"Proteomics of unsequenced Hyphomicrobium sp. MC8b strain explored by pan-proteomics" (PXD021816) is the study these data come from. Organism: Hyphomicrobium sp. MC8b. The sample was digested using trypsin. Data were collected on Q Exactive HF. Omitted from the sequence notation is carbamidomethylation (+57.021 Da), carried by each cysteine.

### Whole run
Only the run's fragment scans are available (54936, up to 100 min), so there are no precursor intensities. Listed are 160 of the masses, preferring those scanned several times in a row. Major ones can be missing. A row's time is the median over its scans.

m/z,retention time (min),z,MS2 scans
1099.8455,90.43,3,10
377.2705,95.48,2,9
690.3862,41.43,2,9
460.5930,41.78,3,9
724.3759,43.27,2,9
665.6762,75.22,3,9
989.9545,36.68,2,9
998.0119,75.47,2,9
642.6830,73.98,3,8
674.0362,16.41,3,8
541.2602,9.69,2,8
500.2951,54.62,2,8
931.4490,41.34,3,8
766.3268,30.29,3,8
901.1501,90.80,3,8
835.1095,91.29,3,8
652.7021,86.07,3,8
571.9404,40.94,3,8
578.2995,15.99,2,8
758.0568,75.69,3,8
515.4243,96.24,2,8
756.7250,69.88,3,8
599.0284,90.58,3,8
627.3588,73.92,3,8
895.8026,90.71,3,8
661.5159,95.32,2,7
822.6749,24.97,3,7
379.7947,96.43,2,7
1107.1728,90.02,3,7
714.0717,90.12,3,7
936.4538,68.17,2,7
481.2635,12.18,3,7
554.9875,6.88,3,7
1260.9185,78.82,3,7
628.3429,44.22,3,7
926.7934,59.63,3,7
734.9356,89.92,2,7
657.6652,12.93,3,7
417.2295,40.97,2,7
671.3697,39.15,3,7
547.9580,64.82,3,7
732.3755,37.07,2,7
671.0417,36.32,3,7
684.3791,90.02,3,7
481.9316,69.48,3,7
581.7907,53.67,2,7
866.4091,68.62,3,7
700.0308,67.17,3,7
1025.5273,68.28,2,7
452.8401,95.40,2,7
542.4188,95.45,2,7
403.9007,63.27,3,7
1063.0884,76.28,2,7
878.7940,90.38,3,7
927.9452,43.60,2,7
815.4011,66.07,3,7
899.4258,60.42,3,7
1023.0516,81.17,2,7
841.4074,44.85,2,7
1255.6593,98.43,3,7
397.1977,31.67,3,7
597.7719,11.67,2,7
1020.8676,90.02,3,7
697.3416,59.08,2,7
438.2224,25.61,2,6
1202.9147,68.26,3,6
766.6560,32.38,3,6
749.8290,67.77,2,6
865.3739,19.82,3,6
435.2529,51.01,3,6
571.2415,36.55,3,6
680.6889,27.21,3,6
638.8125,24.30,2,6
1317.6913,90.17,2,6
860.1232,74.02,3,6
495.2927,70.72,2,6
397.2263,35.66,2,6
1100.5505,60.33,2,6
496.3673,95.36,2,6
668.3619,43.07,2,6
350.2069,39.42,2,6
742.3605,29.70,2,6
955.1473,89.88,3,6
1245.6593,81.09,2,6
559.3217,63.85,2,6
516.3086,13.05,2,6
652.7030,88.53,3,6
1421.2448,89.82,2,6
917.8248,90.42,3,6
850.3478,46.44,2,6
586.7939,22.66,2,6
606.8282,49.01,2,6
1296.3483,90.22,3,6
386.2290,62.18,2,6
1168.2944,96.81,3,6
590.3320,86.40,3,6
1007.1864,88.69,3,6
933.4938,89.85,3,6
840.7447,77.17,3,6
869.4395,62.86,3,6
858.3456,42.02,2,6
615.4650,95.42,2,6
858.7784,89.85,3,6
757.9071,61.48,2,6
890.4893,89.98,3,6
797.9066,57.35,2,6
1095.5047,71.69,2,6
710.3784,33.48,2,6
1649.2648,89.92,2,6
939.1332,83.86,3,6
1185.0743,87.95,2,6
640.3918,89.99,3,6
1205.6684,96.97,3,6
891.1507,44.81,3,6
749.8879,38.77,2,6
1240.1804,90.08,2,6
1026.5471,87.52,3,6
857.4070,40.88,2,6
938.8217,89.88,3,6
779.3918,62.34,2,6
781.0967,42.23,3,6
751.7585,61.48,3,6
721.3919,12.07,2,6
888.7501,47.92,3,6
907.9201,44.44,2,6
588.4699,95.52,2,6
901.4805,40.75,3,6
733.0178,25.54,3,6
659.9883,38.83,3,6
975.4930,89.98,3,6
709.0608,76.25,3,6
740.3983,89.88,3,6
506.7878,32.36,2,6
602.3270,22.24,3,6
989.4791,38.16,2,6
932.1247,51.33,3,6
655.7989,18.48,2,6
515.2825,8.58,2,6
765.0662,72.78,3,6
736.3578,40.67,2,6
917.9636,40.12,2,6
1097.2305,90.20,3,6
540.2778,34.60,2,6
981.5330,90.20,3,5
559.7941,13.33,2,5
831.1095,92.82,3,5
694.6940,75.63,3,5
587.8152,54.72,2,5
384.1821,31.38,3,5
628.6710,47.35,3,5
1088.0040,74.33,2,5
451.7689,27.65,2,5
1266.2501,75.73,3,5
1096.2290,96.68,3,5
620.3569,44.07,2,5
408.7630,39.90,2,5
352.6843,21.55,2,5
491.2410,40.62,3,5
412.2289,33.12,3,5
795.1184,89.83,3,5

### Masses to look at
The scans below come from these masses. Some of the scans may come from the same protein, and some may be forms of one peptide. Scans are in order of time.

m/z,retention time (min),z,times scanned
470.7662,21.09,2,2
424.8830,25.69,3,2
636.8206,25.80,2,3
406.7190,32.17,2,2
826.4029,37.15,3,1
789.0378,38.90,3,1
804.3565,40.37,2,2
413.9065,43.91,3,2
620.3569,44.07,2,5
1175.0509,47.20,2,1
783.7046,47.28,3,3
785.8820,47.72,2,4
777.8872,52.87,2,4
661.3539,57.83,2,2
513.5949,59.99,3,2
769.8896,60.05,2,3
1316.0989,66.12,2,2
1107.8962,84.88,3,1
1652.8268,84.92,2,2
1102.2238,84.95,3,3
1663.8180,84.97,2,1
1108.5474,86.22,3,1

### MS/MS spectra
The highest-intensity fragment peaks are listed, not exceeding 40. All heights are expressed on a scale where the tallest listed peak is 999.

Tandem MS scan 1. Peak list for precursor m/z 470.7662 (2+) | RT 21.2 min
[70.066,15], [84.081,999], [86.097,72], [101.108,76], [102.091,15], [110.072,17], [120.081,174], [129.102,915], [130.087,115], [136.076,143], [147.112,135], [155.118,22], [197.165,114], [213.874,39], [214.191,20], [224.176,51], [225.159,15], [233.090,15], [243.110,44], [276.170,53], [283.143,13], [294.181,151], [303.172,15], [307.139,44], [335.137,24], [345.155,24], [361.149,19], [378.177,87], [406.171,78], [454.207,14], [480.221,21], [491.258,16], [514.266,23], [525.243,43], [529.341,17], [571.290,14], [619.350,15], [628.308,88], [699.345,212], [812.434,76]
Leading candidate: KLAGGGYFK
Est. probability: 0.99
Annotation:
* 84.081 = immonium K-NH3
* 86.097 = immonium L/I
* 101.108 = a1
* 120.081 = immonium F
* 129.102 = y1-H2O
* 130.087 = y1-NH3
* 136.076 = immonium Y
* 147.112 = y1
* 214.191 = a2
* 224.176 = b2-H2O
* 225.159 = b2-NH3
* 243.110 = int(AGGG)
* 276.170 = y2-H2O
* 294.181 = y2
* 335.137 = int(GGGY)
* 514.266 = y4
* 571.290 = y5
* 628.308 = y6
* 699.345 = y7
* 812.434 = y8

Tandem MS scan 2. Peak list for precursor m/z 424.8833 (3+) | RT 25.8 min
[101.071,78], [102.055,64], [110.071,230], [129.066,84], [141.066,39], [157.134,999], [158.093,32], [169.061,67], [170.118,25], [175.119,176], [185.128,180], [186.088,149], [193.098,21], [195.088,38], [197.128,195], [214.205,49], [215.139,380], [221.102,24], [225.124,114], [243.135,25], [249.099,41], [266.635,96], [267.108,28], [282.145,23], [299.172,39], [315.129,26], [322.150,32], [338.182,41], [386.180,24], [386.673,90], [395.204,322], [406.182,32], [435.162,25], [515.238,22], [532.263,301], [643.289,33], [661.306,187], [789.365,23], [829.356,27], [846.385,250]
Leading candidate: ALELGQEHGYR
Est. probability: 0.99
Annotation:
* 101.071 = immonium Q
* 102.055 = immonium E
* 110.071 = immonium H
* 157.134 = a2
* 158.093 = y1-NH3
* 175.119 = y1
* 185.128 = b2
* 186.088 = int(GQ)
* 195.088 = int(HG)
* 215.139 = int(LE-CO)
* 225.124 = int(LE-H2O)
* 243.135 = int(LE)
* 249.099 = int(EH-H2O)
* 266.635 = y4 2+
* 267.108 = int(EH)
* 299.172 = int(LGQ)
* 315.129 = int(GQE)
* 322.150 = y5-H2O 2+
* 338.182 = y2
* 386.180 = y6-H2O 2+
* 386.673 = y6-NH3 2+
* 395.204 = y3
* 515.238 = y4-NH3
* 532.263 = y4
* 643.289 = y5-H2O
* 661.306 = y5
* 789.365 = y6
* 829.356 = y7-NH3
* 846.385 = y7

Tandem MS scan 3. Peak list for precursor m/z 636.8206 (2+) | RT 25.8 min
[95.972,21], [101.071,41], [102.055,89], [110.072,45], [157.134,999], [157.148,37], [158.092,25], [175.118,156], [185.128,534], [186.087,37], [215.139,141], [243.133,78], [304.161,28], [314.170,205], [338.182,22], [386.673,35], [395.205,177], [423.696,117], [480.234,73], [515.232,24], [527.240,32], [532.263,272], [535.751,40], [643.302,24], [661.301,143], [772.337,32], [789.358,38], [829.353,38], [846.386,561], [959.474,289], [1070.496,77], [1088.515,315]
Same neutral mass as scan 2, at another charge and at about the same time. The peaks in common include that scan's b2, y1, y2, y3, y4, y5, y6 and y7.
Leading candidate: ALELGQEHGYR
Est. probability: 0.99
Annotation:
* 101.071 = immonium Q
* 102.055 = immonium E
* 110.072 = immonium H
* 157.134 = a2
* 158.092 = y1-NH3
* 175.118 = y1
* 185.128 = b2
* 186.087 = int(GQ)
* 215.139 = int(LE-CO)
* 243.133 = int(LE)
* 314.170 = b3
* 338.182 = y2
* 386.673 = y6-NH3 2+
* 395.205 = y3
* 423.696 = y7 2+
* 480.234 = y8 2+
* 515.232 = y4-NH3
* 532.263 = y4
* 535.751 = y9-H2O 2+
* 643.302 = y5-H2O
* 661.301 = y5
* 772.337 = y6-NH3
* 789.358 = y6
* 829.353 = y7-NH3
* 846.386 = y7
* 959.474 = y8
* 1070.496 = y9-H2O
* 1088.515 = y9

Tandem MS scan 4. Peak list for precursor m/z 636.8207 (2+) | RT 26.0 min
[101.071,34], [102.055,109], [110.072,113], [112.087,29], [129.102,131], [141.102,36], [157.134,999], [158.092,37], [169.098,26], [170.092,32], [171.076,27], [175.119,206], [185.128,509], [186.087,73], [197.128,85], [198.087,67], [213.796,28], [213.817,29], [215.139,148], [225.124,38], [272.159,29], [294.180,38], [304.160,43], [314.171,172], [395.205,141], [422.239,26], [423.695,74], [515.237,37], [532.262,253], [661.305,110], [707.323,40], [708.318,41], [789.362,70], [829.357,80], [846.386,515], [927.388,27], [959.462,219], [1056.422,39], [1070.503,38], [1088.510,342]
The same precursor as scan 3 and at about the same time. The peaks in common include scan 3's y3, y4, y5, y6, y7, y7 2+, y8 and y9.
Leading candidate: ALELGQEHGYR
Est. probability: 0.99
Annotation:
* 101.071 = immonium Q
* 102.055 = immonium E
* 110.072 = immonium H
* 112.087 = immonium R-NH3
* 157.134 = a2
* 158.092 = y1-NH3
* 175.119 = y1
* 185.128 = b2
* 186.087 = int(GQ)
* 314.171 = b3
* 395.205 = y3
* 423.695 = y7 2+
* 515.237 = y4-NH3
* 532.262 = y4
* 661.305 = y5
* 789.362 = y6
* 829.357 = y7-NH3
* 846.386 = y7
* 959.462 = y8
* 1070.503 = y9-H2O
* 1088.510 = y9

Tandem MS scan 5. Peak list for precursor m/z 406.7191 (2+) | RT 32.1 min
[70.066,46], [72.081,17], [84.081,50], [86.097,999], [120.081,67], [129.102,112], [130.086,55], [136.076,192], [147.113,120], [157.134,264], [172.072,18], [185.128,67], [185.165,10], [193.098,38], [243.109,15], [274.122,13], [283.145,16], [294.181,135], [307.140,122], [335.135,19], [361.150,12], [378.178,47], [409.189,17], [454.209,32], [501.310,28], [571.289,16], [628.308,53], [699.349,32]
Compared with scan 1, this peptide measures about 128.09 Da lighter. Recurring here: scan 1's y1, y2, y5, y6 and y7.
Leading candidate: LAGGGYFK
Est. probability: 0.99
Annotation:
* 84.081 = immonium K-NH3
* 86.097 = immonium L/I
* 120.081 = immonium F
* 129.102 = y1-H2O
* 130.086 = y1-NH3
* 136.076 = immonium Y
* 147.113 = y1
* 157.134 = a2
* 172.072 = int(GGG)
* 185.128 = b2
* 243.109 = int(AGGG)
* 294.181 = y2
* 335.135 = int(GGGY)
* 571.289 = y5
* 628.308 = y6
* 699.349 = y7

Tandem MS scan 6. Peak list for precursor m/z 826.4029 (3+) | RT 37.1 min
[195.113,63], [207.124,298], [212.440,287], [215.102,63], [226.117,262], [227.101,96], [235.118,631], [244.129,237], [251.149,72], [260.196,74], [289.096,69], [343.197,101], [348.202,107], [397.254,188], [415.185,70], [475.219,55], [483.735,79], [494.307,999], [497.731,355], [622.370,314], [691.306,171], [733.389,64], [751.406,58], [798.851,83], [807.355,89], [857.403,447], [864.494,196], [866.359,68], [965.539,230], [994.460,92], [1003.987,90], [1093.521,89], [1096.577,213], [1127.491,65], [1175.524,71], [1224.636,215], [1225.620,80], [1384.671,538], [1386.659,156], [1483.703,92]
Leading candidate: KDIDAANEHVCGAMTLEGAPHLK
Est. probability: 0.99
Annotation:
* 207.124 = int(PH-CO)
* 226.117 = b2-H2O
* 227.101 = b2-NH3
* 235.118 = int(PH)
* 244.129 = b2
* 251.149 = int(HL)
* 260.196 = y2
* 289.096 = int(CGA)
* 348.202 = int(PHL)
* 397.254 = y3
* 475.219 = int(MTLE)
* 494.307 = y4
* 497.731 = b9 2+
* 622.370 = y6
* 691.306 = b13 2+
* 733.389 = y7-H2O
* 751.406 = y7
* 798.851 = b15-NH3 2+
* 807.355 = b15 2+
* 857.403 = b8
* 864.494 = y8
* 965.539 = y9
* 994.460 = b9
* 1093.521 = b10
* 1096.577 = y10
* 1224.636 = y12
* 1384.671 = y13

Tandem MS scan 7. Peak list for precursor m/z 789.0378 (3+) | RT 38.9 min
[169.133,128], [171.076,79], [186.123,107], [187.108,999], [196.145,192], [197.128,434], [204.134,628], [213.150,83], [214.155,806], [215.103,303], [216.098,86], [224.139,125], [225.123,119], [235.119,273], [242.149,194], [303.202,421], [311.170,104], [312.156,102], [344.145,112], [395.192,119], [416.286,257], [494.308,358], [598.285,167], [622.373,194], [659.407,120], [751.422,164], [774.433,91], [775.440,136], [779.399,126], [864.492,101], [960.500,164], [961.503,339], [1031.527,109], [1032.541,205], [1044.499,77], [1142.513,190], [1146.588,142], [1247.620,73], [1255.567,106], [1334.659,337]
Relative to scan 6, this peptide measures about 112.10 Da lighter. The peaks in common include scan 6's y4, y6 and y8.
Leading candidate: DIDAANEHVCGAM[Oxidation]TLEGAPHLK
Est. probability: 0.55
Other contenders: DIDAANEH[Oxidation]VCGAMTLEGAPHLK, 0.05
Too few site-determining ions to place the modification firmly.
Annotation (best match):
* 344.145 = b3
* 494.308 = y4
* 622.373 = y6
* 864.492 = y8

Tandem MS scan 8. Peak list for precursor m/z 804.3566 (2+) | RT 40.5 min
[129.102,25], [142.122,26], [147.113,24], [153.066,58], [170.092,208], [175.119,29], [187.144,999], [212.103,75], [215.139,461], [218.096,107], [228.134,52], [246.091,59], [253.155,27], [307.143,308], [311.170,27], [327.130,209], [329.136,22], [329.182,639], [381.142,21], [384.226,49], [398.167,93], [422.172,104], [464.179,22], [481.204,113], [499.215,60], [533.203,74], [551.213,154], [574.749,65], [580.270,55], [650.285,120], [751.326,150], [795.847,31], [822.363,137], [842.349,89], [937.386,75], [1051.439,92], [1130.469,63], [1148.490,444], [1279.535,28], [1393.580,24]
Leading candidate: TINMPNDATVEDCK
Est. probability: 0.99
Annotation:
* 129.102 = y1-H2O
* 147.113 = y1
* 187.144 = a2
* 212.103 = int(PN)
* 215.139 = b2
* 218.096 = int(NM-CO)
* 228.134 = int(IN)
* 246.091 = int(NM)
* 307.143 = y2
* 311.170 = b3-H2O
* 327.130 = int(PND)
* 329.182 = b3
* 398.167 = int(PNDA)
* 422.172 = y3
* 499.215 = int(PNDAT)
* 533.203 = y4-H2O
* 551.213 = y4
* 574.749 = y10 2+
* 650.285 = y5
* 751.326 = y6
* 795.847 = precursor-NH3 2+
* 822.363 = y7
* 937.386 = y8
* 1051.439 = y9
* 1130.469 = y10-H2O
* 1148.490 = y10
* 1279.535 = y11
* 1393.580 = y12

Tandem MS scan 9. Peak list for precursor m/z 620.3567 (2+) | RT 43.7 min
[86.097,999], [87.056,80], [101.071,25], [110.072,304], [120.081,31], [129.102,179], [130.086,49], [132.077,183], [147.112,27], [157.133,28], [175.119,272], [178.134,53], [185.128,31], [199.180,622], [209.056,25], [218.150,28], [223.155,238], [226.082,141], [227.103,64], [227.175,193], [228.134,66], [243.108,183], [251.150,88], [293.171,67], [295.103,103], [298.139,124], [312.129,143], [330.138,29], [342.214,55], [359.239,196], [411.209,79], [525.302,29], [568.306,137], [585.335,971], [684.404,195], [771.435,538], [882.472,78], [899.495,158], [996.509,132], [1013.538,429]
Leading candidate: IINQSVPEALR
Est. probability: 0.99
Annotation:
* 86.097 = immonium L/I
* 87.056 = immonium N
* 101.071 = immonium Q
* 157.133 = int(AL-CO)
* 175.119 = y1
* 185.128 = int(AL)
* 199.180 = a2
* 227.103 = int(PE)
* 227.175 = b2
* 228.134 = int(IN)
* 243.108 = int(NQ)
* 293.171 = y5 2+
* 298.139 = int(PEA)
* 342.214 = y3-NH3
* 359.239 = y3
* 568.306 = y5-NH3
* 585.335 = y5
* 684.404 = y6
* 771.435 = y7
* 882.472 = y8-NH3
* 899.495 = y8
* 996.509 = y9-NH3
* 1013.538 = y9

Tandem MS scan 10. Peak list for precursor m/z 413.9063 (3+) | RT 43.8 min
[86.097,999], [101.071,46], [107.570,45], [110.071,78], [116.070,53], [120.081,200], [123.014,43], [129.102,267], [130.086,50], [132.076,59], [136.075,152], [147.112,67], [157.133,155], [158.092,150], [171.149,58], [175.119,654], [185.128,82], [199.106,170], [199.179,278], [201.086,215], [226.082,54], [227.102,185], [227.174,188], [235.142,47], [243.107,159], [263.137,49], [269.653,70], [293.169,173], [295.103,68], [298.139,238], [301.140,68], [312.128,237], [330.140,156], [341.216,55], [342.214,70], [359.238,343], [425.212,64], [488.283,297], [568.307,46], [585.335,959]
The same neutral mass as scan 9, at another charge and at about the same time. The peaks in common include scan 9's b2, y1, y3, y5 and y5 2+.
Leading candidate: IINQSVPEALR
Est. probability: 0.99
Annotation:
* 86.097 = immonium L/I
* 101.071 = immonium Q
* 157.133 = int(AL-CO)
* 158.092 = y1-NH3
* 175.119 = y1
* 185.128 = int(AL)
* 199.106 = int(PE-CO)
* 199.179 = a2
* 201.086 = int(EA)
* 227.102 = int(PE)
* 227.174 = b2
* 243.107 = int(NQ)
* 293.169 = y5 2+
* 298.139 = int(PEA)
* 312.128 = int(NQS-H2O)
* 330.140 = int(NQS)
* 341.216 = b3
* 342.214 = y3-NH3
* 359.238 = y3
* 488.283 = y4
* 568.307 = y5-NH3
* 585.335 = y5

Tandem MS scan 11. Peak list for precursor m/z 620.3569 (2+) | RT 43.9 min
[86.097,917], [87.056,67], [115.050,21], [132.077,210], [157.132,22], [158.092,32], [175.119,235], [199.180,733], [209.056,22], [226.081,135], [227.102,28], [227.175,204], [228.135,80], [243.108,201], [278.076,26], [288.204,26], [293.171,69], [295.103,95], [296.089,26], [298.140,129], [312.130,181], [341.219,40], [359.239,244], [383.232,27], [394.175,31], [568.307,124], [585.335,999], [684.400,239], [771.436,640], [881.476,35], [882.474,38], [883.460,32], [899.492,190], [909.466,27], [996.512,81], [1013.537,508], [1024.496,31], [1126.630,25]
The same precursor as scan 9 and at about the same time. Shared peaks include that scan's y1, y3, y5, y5 2+, y6, y7, y8 and y9.
Leading candidate: IINQSVPEALR
Est. probability: 0.99
Annotation:
* 86.097 = immonium L/I
* 87.056 = immonium N
* 158.092 = y1-NH3
* 175.119 = y1
* 199.180 = a2
* 227.102 = int(PE)
* 227.175 = b2
* 228.135 = int(IN)
* 243.108 = int(NQ)
* 288.204 = y2
* 293.171 = y5 2+
* 298.140 = int(PEA)
* 341.219 = b3
* 359.239 = y3
* 568.307 = y5-NH3
* 585.335 = y5
* 684.400 = y6
* 771.436 = y7
* 881.476 = b8
* 882.474 = y8-NH3
* 899.492 = y8
* 996.512 = y9-NH3
* 1013.537 = y9
* 1126.630 = y10

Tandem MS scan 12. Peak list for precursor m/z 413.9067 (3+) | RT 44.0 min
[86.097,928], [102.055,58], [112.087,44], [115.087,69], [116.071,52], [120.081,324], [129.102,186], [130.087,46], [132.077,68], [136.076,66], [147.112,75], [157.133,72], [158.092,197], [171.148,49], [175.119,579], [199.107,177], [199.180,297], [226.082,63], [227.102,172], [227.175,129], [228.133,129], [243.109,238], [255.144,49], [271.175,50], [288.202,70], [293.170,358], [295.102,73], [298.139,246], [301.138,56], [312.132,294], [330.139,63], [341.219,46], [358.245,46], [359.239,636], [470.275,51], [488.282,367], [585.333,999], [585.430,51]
Same neutral mass as scan 9, in a different charge state and at about the same time. The peaks in common include that scan's b2, y1, y3, y5 and y5 2+.
Leading candidate: IINQSVPEALR
Est. probability: 0.99
Annotation:
* 86.097 = immonium L/I
* 102.055 = immonium E
* 112.087 = immonium R-NH3
* 158.092 = y1-NH3
* 175.119 = y1
* 199.107 = int(PE-CO)
* 199.180 = a2
* 227.102 = int(PE)
* 227.175 = b2
* 228.133 = int(IN)
* 243.109 = int(NQ)
* 271.175 = y2-NH3
* 288.202 = y2
* 293.170 = y5 2+
* 298.139 = int(PEA)
* 312.132 = int(NQS-H2O)
* 330.139 = int(NQS)
* 341.219 = b3
* 359.239 = y3
* 470.275 = y4-H2O
* 488.282 = y4
* 585.333 = y5

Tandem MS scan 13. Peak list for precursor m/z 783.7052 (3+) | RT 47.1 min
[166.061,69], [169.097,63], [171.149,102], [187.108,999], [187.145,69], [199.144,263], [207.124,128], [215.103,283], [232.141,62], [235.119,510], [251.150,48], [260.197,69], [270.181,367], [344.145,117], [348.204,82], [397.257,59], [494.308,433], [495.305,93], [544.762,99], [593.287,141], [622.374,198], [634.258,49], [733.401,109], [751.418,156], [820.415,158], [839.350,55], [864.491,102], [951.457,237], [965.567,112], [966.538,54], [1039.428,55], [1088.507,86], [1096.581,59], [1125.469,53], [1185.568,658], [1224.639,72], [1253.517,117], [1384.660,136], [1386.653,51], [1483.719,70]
Relative to scan 6, the neutral mass is about 128.09 Da lighter. Recurring here: scan 6's y3, y4, y6, y7, y8, y10, y12 and y13.
Leading candidate: DIDAANEHVCGAMTLEGAPHLK
Est. probability: 0.99
Annotation:
* 260.197 = y2
* 344.145 = b3
* 348.204 = int(PHL)
* 397.257 = y3
* 494.308 = y4
* 622.374 = y6
* 733.401 = y7-H2O
* 751.418 = y7
* 864.491 = y8
* 1096.581 = y10
* 1125.469 = b10
* 1224.639 = y12
* 1253.517 = b12
* 1384.660 = y13
* 1483.719 = y14

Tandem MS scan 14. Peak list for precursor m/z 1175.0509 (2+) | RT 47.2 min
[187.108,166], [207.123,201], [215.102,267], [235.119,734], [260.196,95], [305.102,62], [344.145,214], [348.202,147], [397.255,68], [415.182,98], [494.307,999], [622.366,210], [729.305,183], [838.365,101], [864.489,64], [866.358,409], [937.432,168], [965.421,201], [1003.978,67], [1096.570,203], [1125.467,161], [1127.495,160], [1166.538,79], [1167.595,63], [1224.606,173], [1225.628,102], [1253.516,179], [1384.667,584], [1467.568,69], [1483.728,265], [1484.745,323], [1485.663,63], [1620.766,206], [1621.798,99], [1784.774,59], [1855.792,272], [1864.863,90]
Same neutral mass as scan 13, at another charge and at about the same time. Shared peaks include that scan's y2, y3, y4, y6, y8, y10, y13 and y14.
Leading candidate: DIDAANEHVCGAMTLEGAPHLK
Est. probability: 0.99
Annotation:
* 207.123 = int(PH-CO)
* 235.119 = int(PH)
* 260.196 = y2
* 344.145 = b3
* 348.202 = int(PHL)
* 397.255 = y3
* 415.182 = b4
* 494.307 = y4
* 622.366 = y6
* 729.305 = b7
* 838.365 = a8
* 864.489 = y8
* 866.358 = b8
* 937.432 = a9
* 965.421 = b9
* 1096.570 = y10
* 1125.467 = b10
* 1166.538 = precursor-NH3 2+
* 1253.516 = b12
* 1384.667 = y13
* 1483.728 = y14
* 1784.774 = b17
* 1855.792 = b18

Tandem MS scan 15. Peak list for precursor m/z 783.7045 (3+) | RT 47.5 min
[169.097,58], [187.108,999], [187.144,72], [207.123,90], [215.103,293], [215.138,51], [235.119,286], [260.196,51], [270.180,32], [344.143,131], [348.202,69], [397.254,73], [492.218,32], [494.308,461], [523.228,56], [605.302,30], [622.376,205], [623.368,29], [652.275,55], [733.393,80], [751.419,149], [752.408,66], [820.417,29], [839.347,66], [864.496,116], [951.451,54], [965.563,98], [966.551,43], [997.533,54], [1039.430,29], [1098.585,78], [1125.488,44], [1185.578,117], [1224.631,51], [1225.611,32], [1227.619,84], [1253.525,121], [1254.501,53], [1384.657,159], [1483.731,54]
Same precursor as scan 13 and at about the same time. Recurring here: that scan's y3, y4, y6, y7, y8, y12, y13 and y14.
Leading candidate: DIDAANEHVCGAMTLEGAPHLK
Est. probability: 0.99
Annotation:
* 260.196 = y2
* 344.143 = b3
* 348.202 = int(PHL)
* 397.254 = y3
* 494.308 = y4
* 622.376 = y6
* 733.393 = y7-H2O
* 751.419 = y7
* 864.496 = y8
* 1224.631 = y12
* 1253.525 = b12
* 1384.657 = y13
* 1483.731 = y14

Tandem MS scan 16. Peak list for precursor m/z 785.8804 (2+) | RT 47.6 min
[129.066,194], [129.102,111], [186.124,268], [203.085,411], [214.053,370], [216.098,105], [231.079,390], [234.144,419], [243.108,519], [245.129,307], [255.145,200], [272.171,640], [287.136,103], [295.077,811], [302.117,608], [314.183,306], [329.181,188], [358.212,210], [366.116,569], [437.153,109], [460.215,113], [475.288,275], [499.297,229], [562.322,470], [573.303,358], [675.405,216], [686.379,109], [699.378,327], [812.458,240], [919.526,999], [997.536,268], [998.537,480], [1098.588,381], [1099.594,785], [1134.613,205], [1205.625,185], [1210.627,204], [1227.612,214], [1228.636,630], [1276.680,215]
Leading candidate: M[Oxidation]M[Oxidation]AASQPFISGAISK
Est. probability: 0.99
Annotation:
* 129.102 = y1-H2O
* 216.098 = int(SGA)
* 231.079 = b2-CH4SO
* 234.144 = y2
* 287.136 = int(ASQ)
* 295.077 = b2
* 302.117 = b3-CH4SO
* 329.181 = int(ISGA)
* 358.212 = int(PFI)
* 366.116 = b3
* 437.153 = b4
* 475.288 = y5
* 562.322 = y6
* 573.303 = int(PFISGA)
* 675.405 = y7
* 919.526 = y9
* 1134.613 = y11
* 1276.680 = y13

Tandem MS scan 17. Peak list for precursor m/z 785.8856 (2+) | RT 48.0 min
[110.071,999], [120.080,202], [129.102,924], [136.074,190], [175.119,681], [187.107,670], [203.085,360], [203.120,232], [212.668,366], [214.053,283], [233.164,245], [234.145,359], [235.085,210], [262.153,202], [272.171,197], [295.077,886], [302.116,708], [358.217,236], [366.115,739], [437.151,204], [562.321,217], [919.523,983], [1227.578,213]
Same precursor as scan 16 and at about the same time. Shared peaks include scan 16's b2, b3, b4, y2, y6 and y9.
Leading candidate: M[Oxidation]M[Oxidation]AASQPFISGAISK
Est. probability: 0.90
Annotation:
* 120.080 = immonium F
* 129.102 = y1-H2O
* 234.145 = y2
* 295.077 = b2
* 302.116 = b3-CH4SO
* 366.115 = b3
* 437.151 = b4
* 562.321 = y6
* 919.523 = y9

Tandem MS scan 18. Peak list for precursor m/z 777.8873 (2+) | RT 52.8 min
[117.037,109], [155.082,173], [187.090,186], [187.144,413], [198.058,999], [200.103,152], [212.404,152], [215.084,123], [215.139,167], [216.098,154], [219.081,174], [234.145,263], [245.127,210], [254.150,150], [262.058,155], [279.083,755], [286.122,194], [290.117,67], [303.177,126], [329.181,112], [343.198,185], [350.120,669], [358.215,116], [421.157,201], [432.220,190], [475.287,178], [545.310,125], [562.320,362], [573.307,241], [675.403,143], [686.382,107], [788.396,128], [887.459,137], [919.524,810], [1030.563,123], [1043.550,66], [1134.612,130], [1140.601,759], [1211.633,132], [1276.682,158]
Against scan 16, this peptide measures about 15.99 Da lighter. Shared peaks include scan 16's y2, y5, y6, y7, y9, y11 and y13. Shifted by that mass: that scan's b2 to 279.083, b4 to 421.157.
Leading candidate: MM[Oxidation]AASQPFISGAISK
Est. probability: 0.75
Other contenders: M[Oxidation]MAASQPFISGAISK, 0.25
Too few site-determining ions to place the modification firmly.
Annotation (best match):
* 215.084 = b2-CH4SO
* 216.098 = int(SGA)
* 234.145 = y2
* 279.083 = b2
* 286.122 = b3-CH4SO
* 290.117 = int(M[Oxidation]AA)
* 329.181 = int(ISGA)
* 350.120 = b3
* 358.215 = int(PFI)
* 421.157 = b4
* 475.287 = y5
* 562.320 = y6
* 675.403 = y7
* 919.524 = y9
* 1030.563 = y10-NH3
* 1134.612 = y11
* 1276.682 = y13

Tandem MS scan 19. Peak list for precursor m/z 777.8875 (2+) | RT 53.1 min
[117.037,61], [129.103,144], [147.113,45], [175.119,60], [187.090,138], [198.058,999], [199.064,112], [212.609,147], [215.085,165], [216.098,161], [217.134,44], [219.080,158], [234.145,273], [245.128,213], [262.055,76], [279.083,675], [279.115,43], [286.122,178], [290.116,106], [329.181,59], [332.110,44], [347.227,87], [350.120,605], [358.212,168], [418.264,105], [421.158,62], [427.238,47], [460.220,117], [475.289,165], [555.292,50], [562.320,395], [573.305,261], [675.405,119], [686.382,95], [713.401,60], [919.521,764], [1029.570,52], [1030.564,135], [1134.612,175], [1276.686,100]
Compared with scan 16, the neutral mass is about 15.99 Da lighter. Recurring here: scan 16's y2, y5, y6, y7, y9, y11 and y13. Shifted by that mass: that scan's b4 to 421.158.
Leading candidate: MM[Oxidation]AASQPFISGAISK
Est. probability: 0.65
Other contenders: M[Oxidation]MAASQPFISGAISK, 0.35
Too few site-determining ions to place the modification firmly.
Annotation (best match):
* 129.103 = y1-H2O
* 147.113 = y1
* 215.085 = b2-CH4SO
* 216.098 = int(SQ)
* 217.134 = int(PF-CO)
* 219.080 = int(M[Oxidation]A)
* 234.145 = y2
* 245.128 = int(PF)
* 279.083 = b2
* 286.122 = b3-CH4SO
* 290.116 = int(M[Oxidation]AA)
* 329.181 = int(ISGA)
* 332.110 = b3-H2O
* 347.227 = y3
* 350.120 = b3
* 358.212 = int(PFI)
* 418.264 = y4
* 421.158 = b4
* 460.220 = int(SQPF)
* 475.289 = y5
* 562.320 = y6
* 573.305 = int(PFISGA)
* 675.405 = y7
* 919.521 = y9
* 1029.570 = y10-H2O
* 1030.564 = y10-NH3
* 1134.612 = y11
* 1276.686 = y13

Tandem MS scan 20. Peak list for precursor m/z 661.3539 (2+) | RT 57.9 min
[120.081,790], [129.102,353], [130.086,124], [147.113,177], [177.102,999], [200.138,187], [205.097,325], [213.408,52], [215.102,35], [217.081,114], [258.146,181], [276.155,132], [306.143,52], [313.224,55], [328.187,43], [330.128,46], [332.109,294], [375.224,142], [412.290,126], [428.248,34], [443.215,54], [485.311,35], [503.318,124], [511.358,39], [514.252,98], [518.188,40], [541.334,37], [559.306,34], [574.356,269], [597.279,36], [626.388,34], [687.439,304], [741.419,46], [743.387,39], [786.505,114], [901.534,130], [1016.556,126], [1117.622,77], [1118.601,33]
Leading candidate: GFTDEALAKIEK
Est. probability: 0.80
Annotation:
* 120.081 = immonium F
* 129.102 = y1-H2O
* 130.086 = y1-NH3
* 147.113 = y1
* 177.102 = a2
* 200.138 = int(AK)
* 205.097 = b2
* 217.081 = int(TD)
* 258.146 = y2-H2O
* 276.155 = y2
* 306.143 = b3
* 313.224 = int(LAK)
* 559.306 = y10 2+
* 901.534 = y8
* 1016.556 = y9
* 1117.622 = y10

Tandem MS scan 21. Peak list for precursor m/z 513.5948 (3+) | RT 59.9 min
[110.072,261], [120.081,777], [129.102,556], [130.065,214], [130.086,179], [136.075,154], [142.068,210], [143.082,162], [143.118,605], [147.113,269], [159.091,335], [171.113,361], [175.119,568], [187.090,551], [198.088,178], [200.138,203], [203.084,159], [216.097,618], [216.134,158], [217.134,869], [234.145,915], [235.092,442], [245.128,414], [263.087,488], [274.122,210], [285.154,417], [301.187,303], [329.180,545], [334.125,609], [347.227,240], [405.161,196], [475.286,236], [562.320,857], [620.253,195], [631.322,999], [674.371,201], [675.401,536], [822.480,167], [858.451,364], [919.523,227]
Relative to scan 16, the neutral mass is about 31.98 Da lighter. Recurring here: scan 16's y2, y5, y6, y7 and y9. Moved by the same mass: scan 16's b2 to 263.087, b3 to 334.125, b4 to 405.161.
Leading candidate: MMAASQPFISGAISK
Est. probability: 0.99
Annotation:
* 120.081 = immonium F
* 129.102 = y1-H2O
* 130.086 = y1-NH3
* 143.082 = int(AA)
* 147.113 = y1
* 198.088 = int(SQ-H2O)
* 203.084 = int(MA)
* 216.097 = int(SQ)
* 216.134 = y2-H2O
* 217.134 = int(PF-CO)
* 234.145 = y2
* 235.092 = a2
* 245.128 = int(PF)
* 263.087 = b2
* 274.122 = int(MAA)
* 329.180 = int(ISGA)
* 334.125 = b3
* 347.227 = y3
* 405.161 = b4
* 475.286 = y5
* 562.320 = y6
* 620.253 = b6
* 675.401 = y7
* 822.480 = y8
* 919.523 = y9

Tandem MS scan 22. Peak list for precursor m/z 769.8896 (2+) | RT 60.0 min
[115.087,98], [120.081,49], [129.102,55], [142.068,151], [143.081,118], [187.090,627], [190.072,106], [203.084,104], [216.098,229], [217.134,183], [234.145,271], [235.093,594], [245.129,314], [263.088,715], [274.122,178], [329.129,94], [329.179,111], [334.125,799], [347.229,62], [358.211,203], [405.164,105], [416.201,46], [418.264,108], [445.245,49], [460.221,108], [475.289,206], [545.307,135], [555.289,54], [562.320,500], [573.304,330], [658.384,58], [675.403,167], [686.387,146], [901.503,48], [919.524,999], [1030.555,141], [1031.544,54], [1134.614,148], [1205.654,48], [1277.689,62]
The same neutral mass as scan 21, at another charge and at about the same time. Shared peaks include scan 21's b3, b4, y2, y3, y5, y6, y7 and y9.
Leading candidate: MMAASQPFISGAISK
Est. probability: 0.99
Annotation:
* 115.087 = int(AA-CO)
* 120.081 = immonium F
* 129.102 = y1-H2O
* 143.081 = int(AA)
* 203.084 = int(MA)
* 216.098 = int(SQ)
* 217.134 = int(PF-CO)
* 234.145 = y2
* 235.093 = a2
* 245.129 = int(PF)
* 263.088 = b2
* 274.122 = int(MAA)
* 329.179 = int(ISGA)
* 334.125 = b3
* 347.229 = y3
* 358.211 = int(PFI)
* 405.164 = b4
* 418.264 = y4
* 445.245 = int(PFIS)
* 460.221 = int(SQPF)
* 475.289 = y5
* 562.320 = y6
* 573.304 = int(PFISGA)
* 675.403 = y7
* 919.524 = y9
* 1030.555 = y10-NH3
* 1134.614 = y11
* 1205.654 = y12

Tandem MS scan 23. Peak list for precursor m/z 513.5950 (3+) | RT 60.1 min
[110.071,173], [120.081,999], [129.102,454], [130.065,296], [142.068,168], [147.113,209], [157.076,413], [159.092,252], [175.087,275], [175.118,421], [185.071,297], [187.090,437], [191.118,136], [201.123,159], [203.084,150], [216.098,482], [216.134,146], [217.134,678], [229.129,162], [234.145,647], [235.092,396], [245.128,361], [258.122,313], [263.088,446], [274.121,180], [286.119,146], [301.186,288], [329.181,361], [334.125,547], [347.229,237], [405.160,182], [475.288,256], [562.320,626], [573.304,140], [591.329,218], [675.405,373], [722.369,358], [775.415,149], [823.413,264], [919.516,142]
Same precursor as scan 21 and at about the same time. Recurring here: that scan's b4, y1, y2, y3, y5, y6, y7 and y9.
Leading candidate: MMAASQPFISGAISK
Est. probability: 0.99
Annotation:
* 120.081 = immonium F
* 129.102 = y1-H2O
* 147.113 = y1
* 201.123 = y4-NH3 2+
* 203.084 = int(MA)
* 216.098 = int(SQ)
* 216.134 = y2-H2O
* 217.134 = int(PF-CO)
* 234.145 = y2
* 235.092 = a2
* 245.128 = int(PF)
* 263.088 = b2
* 274.121 = int(MAA)
* 329.181 = int(ISGA)
* 334.125 = b3
* 347.229 = y3
* 405.160 = b4
* 475.288 = y5
* 562.320 = y6
* 573.304 = int(PFISGA)
* 675.405 = y7
* 919.516 = y9

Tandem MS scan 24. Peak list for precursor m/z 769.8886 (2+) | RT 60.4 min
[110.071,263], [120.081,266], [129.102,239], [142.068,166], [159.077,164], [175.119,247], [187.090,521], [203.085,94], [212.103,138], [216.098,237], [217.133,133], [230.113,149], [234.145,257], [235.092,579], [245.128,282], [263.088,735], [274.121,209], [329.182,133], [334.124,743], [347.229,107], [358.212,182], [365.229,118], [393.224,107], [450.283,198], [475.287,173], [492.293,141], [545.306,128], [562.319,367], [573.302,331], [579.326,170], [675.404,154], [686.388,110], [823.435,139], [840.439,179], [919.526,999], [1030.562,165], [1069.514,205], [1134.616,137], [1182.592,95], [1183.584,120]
Same neutral mass as scan 21, in a different charge state. The peaks in common include scan 21's b2, b3, y2, y3, y5, y6, y7 and y9.
Leading candidate: MMAASQPFISGAISK
Est. probability: 0.99
Annotation:
* 120.081 = immonium F
* 129.102 = y1-H2O
* 159.077 = int(AS)
* 203.085 = int(MA)
* 212.103 = int(AAS-H2O)
* 216.098 = int(SQ)
* 217.133 = int(PF-CO)
* 230.113 = int(AAS)
* 234.145 = y2
* 235.092 = a2
* 245.128 = int(PF)
* 263.088 = b2
* 274.121 = int(MAA)
* 329.182 = int(ISGA)
* 334.124 = b3
* 347.229 = y3
* 358.212 = int(PFI)
* 475.287 = y5
* 562.319 = y6
* 573.302 = int(PFISGA)
* 675.404 = y7
* 919.526 = y9
* 1030.562 = y10-NH3
* 1134.616 = y11

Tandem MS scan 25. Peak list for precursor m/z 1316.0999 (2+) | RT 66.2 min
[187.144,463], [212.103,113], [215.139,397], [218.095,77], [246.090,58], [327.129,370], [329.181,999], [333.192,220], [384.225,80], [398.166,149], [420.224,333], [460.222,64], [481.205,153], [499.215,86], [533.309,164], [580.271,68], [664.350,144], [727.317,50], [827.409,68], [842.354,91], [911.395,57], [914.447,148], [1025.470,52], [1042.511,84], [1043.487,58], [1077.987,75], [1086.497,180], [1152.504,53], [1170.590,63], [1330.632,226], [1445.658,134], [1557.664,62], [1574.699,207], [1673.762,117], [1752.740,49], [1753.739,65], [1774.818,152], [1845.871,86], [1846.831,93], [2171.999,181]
Relative to scan 8, this peptide measures about 1023.49 Da heavier. Shared peaks include scan 8's b2 and b3. Moved by the same mass: scan 8's y1 to 1170.590 (y9 here), y2 to 1330.632 (y10 here), y3 to 1445.658 (y11 here), y4 to 1574.699 (y12 here), y5 to 1673.762 (y13 here).
Leading candidate: TINMPNDATVEDCKQSYMLSWK
Est. probability: 0.99
Annotation:
* 187.144 = a2
* 212.103 = int(PN)
* 215.139 = b2
* 218.095 = int(NM-CO)
* 246.090 = int(NM)
* 327.129 = int(PND)
* 329.181 = b3
* 333.192 = y2
* 398.166 = int(PNDA)
* 420.224 = y3
* 460.222 = b4
* 499.215 = int(PNDAT)
* 533.309 = y4
* 664.350 = y5
* 827.409 = y6
* 914.447 = y7
* 1025.470 = y8-NH3
* 1042.511 = y8
* 1077.987 = y18-NH3 2+
* 1086.497 = y18 2+
* 1170.590 = y9
* 1330.632 = y10
* 1445.658 = y11
* 1557.664 = y12-NH3
* 1574.699 = y12
* 1673.762 = y13
* 1774.818 = y14
* 1845.871 = y15
* 2171.999 = y18

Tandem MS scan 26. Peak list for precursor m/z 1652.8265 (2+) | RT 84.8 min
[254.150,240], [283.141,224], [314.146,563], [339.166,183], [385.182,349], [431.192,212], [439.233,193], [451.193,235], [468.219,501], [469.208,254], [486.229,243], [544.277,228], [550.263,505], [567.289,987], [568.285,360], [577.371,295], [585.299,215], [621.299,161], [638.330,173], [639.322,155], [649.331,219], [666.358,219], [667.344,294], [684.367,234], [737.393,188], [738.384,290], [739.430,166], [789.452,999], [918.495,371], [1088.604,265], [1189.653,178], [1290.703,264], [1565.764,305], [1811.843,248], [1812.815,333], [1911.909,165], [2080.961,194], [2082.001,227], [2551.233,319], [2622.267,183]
Leading candidate: NAQATVVAPTGTIGLVMDCDTTGIEPDFALVK
Est. probability: 0.90
Annotation:
* 314.146 = b3
* 385.182 = b4
* 431.192 = int(PDFA)
* 468.219 = b5-H2O
* 469.208 = b5-NH3
* 486.229 = b5
* 544.277 = int(PDFAL)
* 567.289 = b6-H2O
* 577.371 = y5
* 585.299 = b6
* 666.358 = b7-H2O
* 667.344 = b7-NH3
* 684.367 = b7
* 737.393 = b8-H2O
* 738.384 = b8-NH3
* 789.452 = y7
* 918.495 = y8
* 1088.604 = y10
* 1189.653 = y11
* 1290.703 = y12
* 1565.764 = y14
* 1811.843 = y16
* 2080.961 = y19

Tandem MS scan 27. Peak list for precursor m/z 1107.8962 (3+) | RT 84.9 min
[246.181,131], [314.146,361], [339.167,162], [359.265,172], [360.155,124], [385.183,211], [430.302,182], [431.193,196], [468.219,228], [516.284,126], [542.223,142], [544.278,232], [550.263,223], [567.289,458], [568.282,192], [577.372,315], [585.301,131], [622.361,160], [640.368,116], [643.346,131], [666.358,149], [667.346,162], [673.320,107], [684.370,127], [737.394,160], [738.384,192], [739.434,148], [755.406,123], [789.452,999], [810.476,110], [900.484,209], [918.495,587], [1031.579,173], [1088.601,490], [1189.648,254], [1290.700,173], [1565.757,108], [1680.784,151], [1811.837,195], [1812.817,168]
Leading candidate: NAQATVVAP[Oxidation]TGTIGLVMDCDTTGIEPDFALVK via the M+1 peak
Est. probability: 0.45
Other contenders: NAQATVVAPTGTIGLVM[Oxidation]DCDTTGIEPDFALVK via the M+1 peak, 0.45
Too few site-determining ions to place the modification firmly.
Annotation (best match):
* 246.181 = y2
* 314.146 = b3
* 359.265 = y3
* 360.155 = int(PDF)
* 385.183 = b4
* 430.302 = y4
* 431.193 = int(PDFA)
* 468.219 = b5-H2O
* 544.278 = int(PDFAL)
* 567.289 = b6-H2O
* 577.372 = y5
* 585.301 = b6
* 643.346 = int(PDFALV)
* 666.358 = b7-H2O
* 667.346 = b7-NH3
* 684.370 = b7
* 737.394 = b8-H2O
* 738.384 = b8-NH3
* 755.406 = b8
* 789.452 = y7
* 900.484 = y8-H2O
* 918.495 = y8
* 1031.579 = y9
* 1088.601 = y10
* 1189.648 = y11
* 1290.700 = y12
* 1565.757 = y14
* 1680.784 = y15
* 1811.837 = y16

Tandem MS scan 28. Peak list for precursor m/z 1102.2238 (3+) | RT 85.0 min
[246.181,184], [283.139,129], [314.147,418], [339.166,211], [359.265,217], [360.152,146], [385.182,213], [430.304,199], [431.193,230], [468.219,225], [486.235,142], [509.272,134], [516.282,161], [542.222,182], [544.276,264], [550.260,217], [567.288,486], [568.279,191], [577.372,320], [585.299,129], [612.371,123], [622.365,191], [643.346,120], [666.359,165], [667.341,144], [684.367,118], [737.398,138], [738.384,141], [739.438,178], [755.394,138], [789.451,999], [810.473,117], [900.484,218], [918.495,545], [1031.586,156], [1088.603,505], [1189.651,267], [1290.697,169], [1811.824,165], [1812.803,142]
The same neutral mass as scan 26, in a different charge state and at about the same time. Shared peaks include scan 26's b7, y5, y7, y8, y10, y11, y12 and y16.
Leading candidate: NAQATVVAPTGTIGLVMDCDTTGIEPDFALVK
Est. probability: 0.99
Annotation:
* 246.181 = y2
* 314.147 = b3
* 359.265 = y3
* 385.182 = b4
* 430.304 = y4
* 431.193 = int(PDFA)
* 468.219 = b5-H2O
* 486.235 = b5
* 544.276 = int(PDFAL)
* 567.288 = b6-H2O
* 568.279 = b6-NH3
* 577.372 = y5
* 585.299 = b6
* 643.346 = int(PDFALV)
* 666.359 = b7-H2O
* 667.341 = b7-NH3
* 684.367 = b7
* 737.398 = b8-H2O
* 738.384 = b8-NH3
* 789.451 = y7
* 900.484 = y8-H2O
* 918.495 = y8
* 1031.586 = y9
* 1088.603 = y10
* 1189.651 = y11
* 1290.697 = y12
* 1811.824 = y16

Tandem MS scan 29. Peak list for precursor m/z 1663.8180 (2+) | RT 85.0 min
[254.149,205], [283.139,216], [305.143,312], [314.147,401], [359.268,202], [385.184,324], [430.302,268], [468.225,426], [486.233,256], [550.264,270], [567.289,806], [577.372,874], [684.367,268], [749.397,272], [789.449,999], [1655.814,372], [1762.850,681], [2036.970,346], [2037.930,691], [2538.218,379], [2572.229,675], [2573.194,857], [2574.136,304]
Leading candidate: NAQATVVAPTGTIGLVMDCDTTGIEPDFALVK, carrying a sodium ion in place of a proton (+21.982 Da) at an undetermined site
Est. probability: 0.40
Annotation:
* 314.147 = b3
* 359.268 = y3
* 385.184 = b4
* 430.302 = y4
* 468.225 = b5-H2O
* 486.233 = b5
* 567.289 = b6-H2O
* 577.372 = y5
* 684.367 = b7
* 789.449 = y7
* 2036.970 = b20
* 2538.218 = b25
* 2572.229 = y24

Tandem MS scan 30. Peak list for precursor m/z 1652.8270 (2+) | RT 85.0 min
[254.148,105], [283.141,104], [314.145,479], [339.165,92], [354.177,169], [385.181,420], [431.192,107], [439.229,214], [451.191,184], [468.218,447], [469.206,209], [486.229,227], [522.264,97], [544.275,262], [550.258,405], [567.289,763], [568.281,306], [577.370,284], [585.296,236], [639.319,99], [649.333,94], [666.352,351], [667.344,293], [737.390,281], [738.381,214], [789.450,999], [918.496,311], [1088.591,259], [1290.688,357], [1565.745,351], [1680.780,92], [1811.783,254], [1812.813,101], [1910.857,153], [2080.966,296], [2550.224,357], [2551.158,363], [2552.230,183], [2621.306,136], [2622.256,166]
The same precursor as scan 26 and at about the same time. Shared peaks include that scan's b6, y5, y7, y8, y10, y12, y14 and y19.
Leading candidate: NAQATVVAPTGTIGLVMDCDTTGIEPDFALVK
Est. probability: 0.99
Annotation:
* 314.145 = b3
* 385.181 = b4
* 431.192 = int(PDFA)
* 468.218 = b5-H2O
* 469.206 = b5-NH3
* 486.229 = b5
* 544.275 = int(PDFAL)
* 567.289 = b6-H2O
* 568.281 = b6-NH3
* 577.370 = y5
* 585.296 = b6
* 666.352 = b7-H2O
* 667.344 = b7-NH3
* 737.390 = b8-H2O
* 738.381 = b8-NH3
* 789.450 = y7
* 918.496 = y8
* 1088.591 = y10
* 1290.688 = y12
* 1565.745 = y14
* 1680.780 = y15
* 1811.783 = y16
* 1910.857 = y17
* 2080.966 = y19
* 2550.224 = y24
* 2621.306 = y25

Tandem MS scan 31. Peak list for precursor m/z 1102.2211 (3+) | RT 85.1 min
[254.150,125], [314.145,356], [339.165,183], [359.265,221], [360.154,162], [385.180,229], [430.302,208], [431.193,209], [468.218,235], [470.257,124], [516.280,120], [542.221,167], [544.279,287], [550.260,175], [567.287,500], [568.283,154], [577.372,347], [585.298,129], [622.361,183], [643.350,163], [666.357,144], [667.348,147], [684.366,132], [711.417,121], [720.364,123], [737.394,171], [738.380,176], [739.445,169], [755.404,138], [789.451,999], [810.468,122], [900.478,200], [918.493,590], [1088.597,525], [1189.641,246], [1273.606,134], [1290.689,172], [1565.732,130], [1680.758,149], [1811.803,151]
Same neutral mass as scan 30, in a different charge state and at about the same time. Shared peaks include that scan's y5, y7, y8, y10, y12, y14, y15 and y16.
Leading candidate: NAQATVVAPTGTIGLVMDCDTTGIEPDFALVK
Est. probability: 0.99
Annotation:
* 314.145 = b3
* 359.265 = y3
* 360.154 = int(PDF)
* 385.180 = b4
* 430.302 = y4
* 431.193 = int(PDFA)
* 468.218 = b5-H2O
* 470.257 = int(PTGTI)
* 544.279 = int(PDFAL)
* 567.287 = b6-H2O
* 577.372 = y5
* 585.298 = b6
* 666.357 = b7-H2O
* 667.348 = b7-NH3
* 684.366 = b7
* 737.394 = b8-H2O
* 738.380 = b8-NH3
* 755.404 = b8
* 789.451 = y7
* 900.478 = y8-H2O
* 918.493 = y8
* 1088.597 = y10
* 1189.641 = y11
* 1290.689 = y12
* 1565.732 = y14
* 1680.758 = y15
* 1811.803 = y16

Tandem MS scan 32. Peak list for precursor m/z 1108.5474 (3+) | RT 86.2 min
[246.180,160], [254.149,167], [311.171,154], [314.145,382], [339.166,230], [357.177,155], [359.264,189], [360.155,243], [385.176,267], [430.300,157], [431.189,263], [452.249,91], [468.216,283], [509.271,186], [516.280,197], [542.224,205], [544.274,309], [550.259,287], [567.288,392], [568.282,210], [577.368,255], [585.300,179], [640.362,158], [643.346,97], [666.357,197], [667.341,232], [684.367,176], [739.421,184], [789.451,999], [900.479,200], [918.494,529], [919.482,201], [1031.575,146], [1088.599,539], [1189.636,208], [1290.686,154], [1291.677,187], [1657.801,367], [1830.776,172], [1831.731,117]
Leading candidate: NAQATVVAPTGTIGLVM[Oxidation]DCDTTGIEPDFALVK via the M+3 peak
Est. probability: 0.85
Other contenders: NAQATVVAP[Oxidation]TGTIGLVMDCDTTGIEPDFALVK via the M+3 peak, 0.05
Too few site-determining ions to place the modification firmly.
Annotation (best match):
* 246.180 = y2
* 314.145 = b3
* 357.177 = int(PTGT)
* 359.264 = y3
* 360.155 = int(PDF)
* 385.176 = b4
* 430.300 = y4
* 431.189 = int(PDFA)
* 468.216 = b5-H2O
* 544.274 = int(PDFAL)
* 567.288 = b6-H2O
* 568.282 = b6-NH3
* 577.368 = y5
* 585.300 = b6
* 643.346 = int(PDFALV)
* 666.357 = b7-H2O
* 667.341 = b7-NH3
* 684.367 = b7
* 789.451 = y7
* 900.479 = y8-H2O
* 918.494 = y8
* 1031.575 = y9
* 1088.599 = y10
* 1189.636 = y11
* 1290.686 = y12

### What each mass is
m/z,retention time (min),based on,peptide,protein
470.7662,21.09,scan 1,KLAGGGYFK,Vitamin B12-dependent ribonucleotide reductase (A0A1I7NFM8)
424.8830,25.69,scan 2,ALELGQEHGYR,Vitamin B12-dependent ribonucleotide reductase (A0A1I7NFM8)
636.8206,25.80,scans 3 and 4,ALELGQEHGYR,Vitamin B12-dependent ribonucleotide reductase (A0A1I7NFM8)
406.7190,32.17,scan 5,LAGGGYFK,Vitamin B12-dependent ribonucleotide reductase (A0A1I7NFM8)
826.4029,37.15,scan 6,KDIDAANEHVCGAMTLEGAPHLK,Vitamin B12-dependent ribonucleotide reductase (A0A1I7NFM8)
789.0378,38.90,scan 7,DIDAANEHVCGAM[Oxidation]TLEGAPHLK (uncertain),"Vitamin B12-dependent ribonucleotide reductase (A0A1I7NFM8), if the peptide is right"
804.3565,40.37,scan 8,TINMPNDATVEDCK,Vitamin B12-dependent ribonucleotide reductase (A0A1I7NFM8)
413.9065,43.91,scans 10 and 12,IINQSVPEALR,Vitamin B12-dependent ribonucleotide reductase (A0A1I7NFM8)
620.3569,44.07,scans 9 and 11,IINQSVPEALR,Vitamin B12-dependent ribonucleotide reductase (A0A1I7NFM8)
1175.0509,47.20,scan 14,DIDAANEHVCGAMTLEGAPHLK,Vitamin B12-dependent ribonucleotide reductase (A0A1I7NFM8)
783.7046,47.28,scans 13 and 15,DIDAANEHVCGAMTLEGAPHLK,Vitamin B12-dependent ribonucleotide reductase (A0A1I7NFM8)
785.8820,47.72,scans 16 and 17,M[Oxidation]M[Oxidation]AASQPFISGAISK,Vitamin B12-dependent ribonucleotide reductase (A0A1I7NFM8)
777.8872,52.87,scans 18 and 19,MM[Oxidation]AASQPFISGAISK (site uncertain),Vitamin B12-dependent ribonucleotide reductase (A0A1I7NFM8)
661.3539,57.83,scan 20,GFTDEALAKIEK (uncertain),"Vitamin B12-dependent ribonucleotide reductase (A0A1I7NFM8), if the peptide is right"
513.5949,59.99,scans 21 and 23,MMAASQPFISGAISK,Vitamin B12-dependent ribonucleotide reductase (A0A1I7NFM8)
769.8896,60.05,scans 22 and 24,MMAASQPFISGAISK,Vitamin B12-dependent ribonucleotide reductase (A0A1I7NFM8)
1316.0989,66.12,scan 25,TINMPNDATVEDCKQSYMLSWK,Vitamin B12-dependent ribonucleotide reductase (A0A1I7NFM8)
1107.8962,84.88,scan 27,NAQATVVAP[Oxidation]TGTIGLVMDCDTTGIEPDFALVK via the M+1 peak (site uncertain),Vitamin B12-dependent ribonucleotide reductase (A0A1I7NFM8)
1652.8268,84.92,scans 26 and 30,NAQATVVAPTGTIGLVMDCDTTGIEPDFALVK,Vitamin B12-dependent ribonucleotide reductase (A0A1I7NFM8)
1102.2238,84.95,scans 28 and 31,NAQATVVAPTGTIGLVMDCDTTGIEPDFALVK,Vitamin B12-dependent ribonucleotide reductase (A0A1I7NFM8)
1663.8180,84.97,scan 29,NAQATVVAPTGTIGLVMDCDTTGIEPDFALVK with a sodium ion in place of a proton (+21.982 Da) (unlocalised) (only a guess),"Vitamin B12-dependent ribonucleotide reductase (A0A1I7NFM8), if the peptide is right"
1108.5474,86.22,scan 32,NAQATVVAPTGTIGLVM[Oxidation]DCDTTGIEPDFALVK via the M+3 peak (site uncertain),Vitamin B12-dependent ribonucleotide reductase (A0A1I7NFM8)

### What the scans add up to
- Scans 1, 2, 3, 4, 5, 6, 8, 9, 10, 11, 12, 13, 14, 15, 16, 17, 18, 19, 21, 22, 23, 24, 25, 26, 27, 28, 30, 31 and 32: 10 peptides of Vitamin B12-dependent ribonucleotide reductase (SAMN04488557_1937, A0A1I7NFM8, Hyphomicrobium facile). These scans cover residues 655-697, 700-719, 816-838 and 867-903 of its 1253 residues. Scans 7, 20 and 29 may belong here too.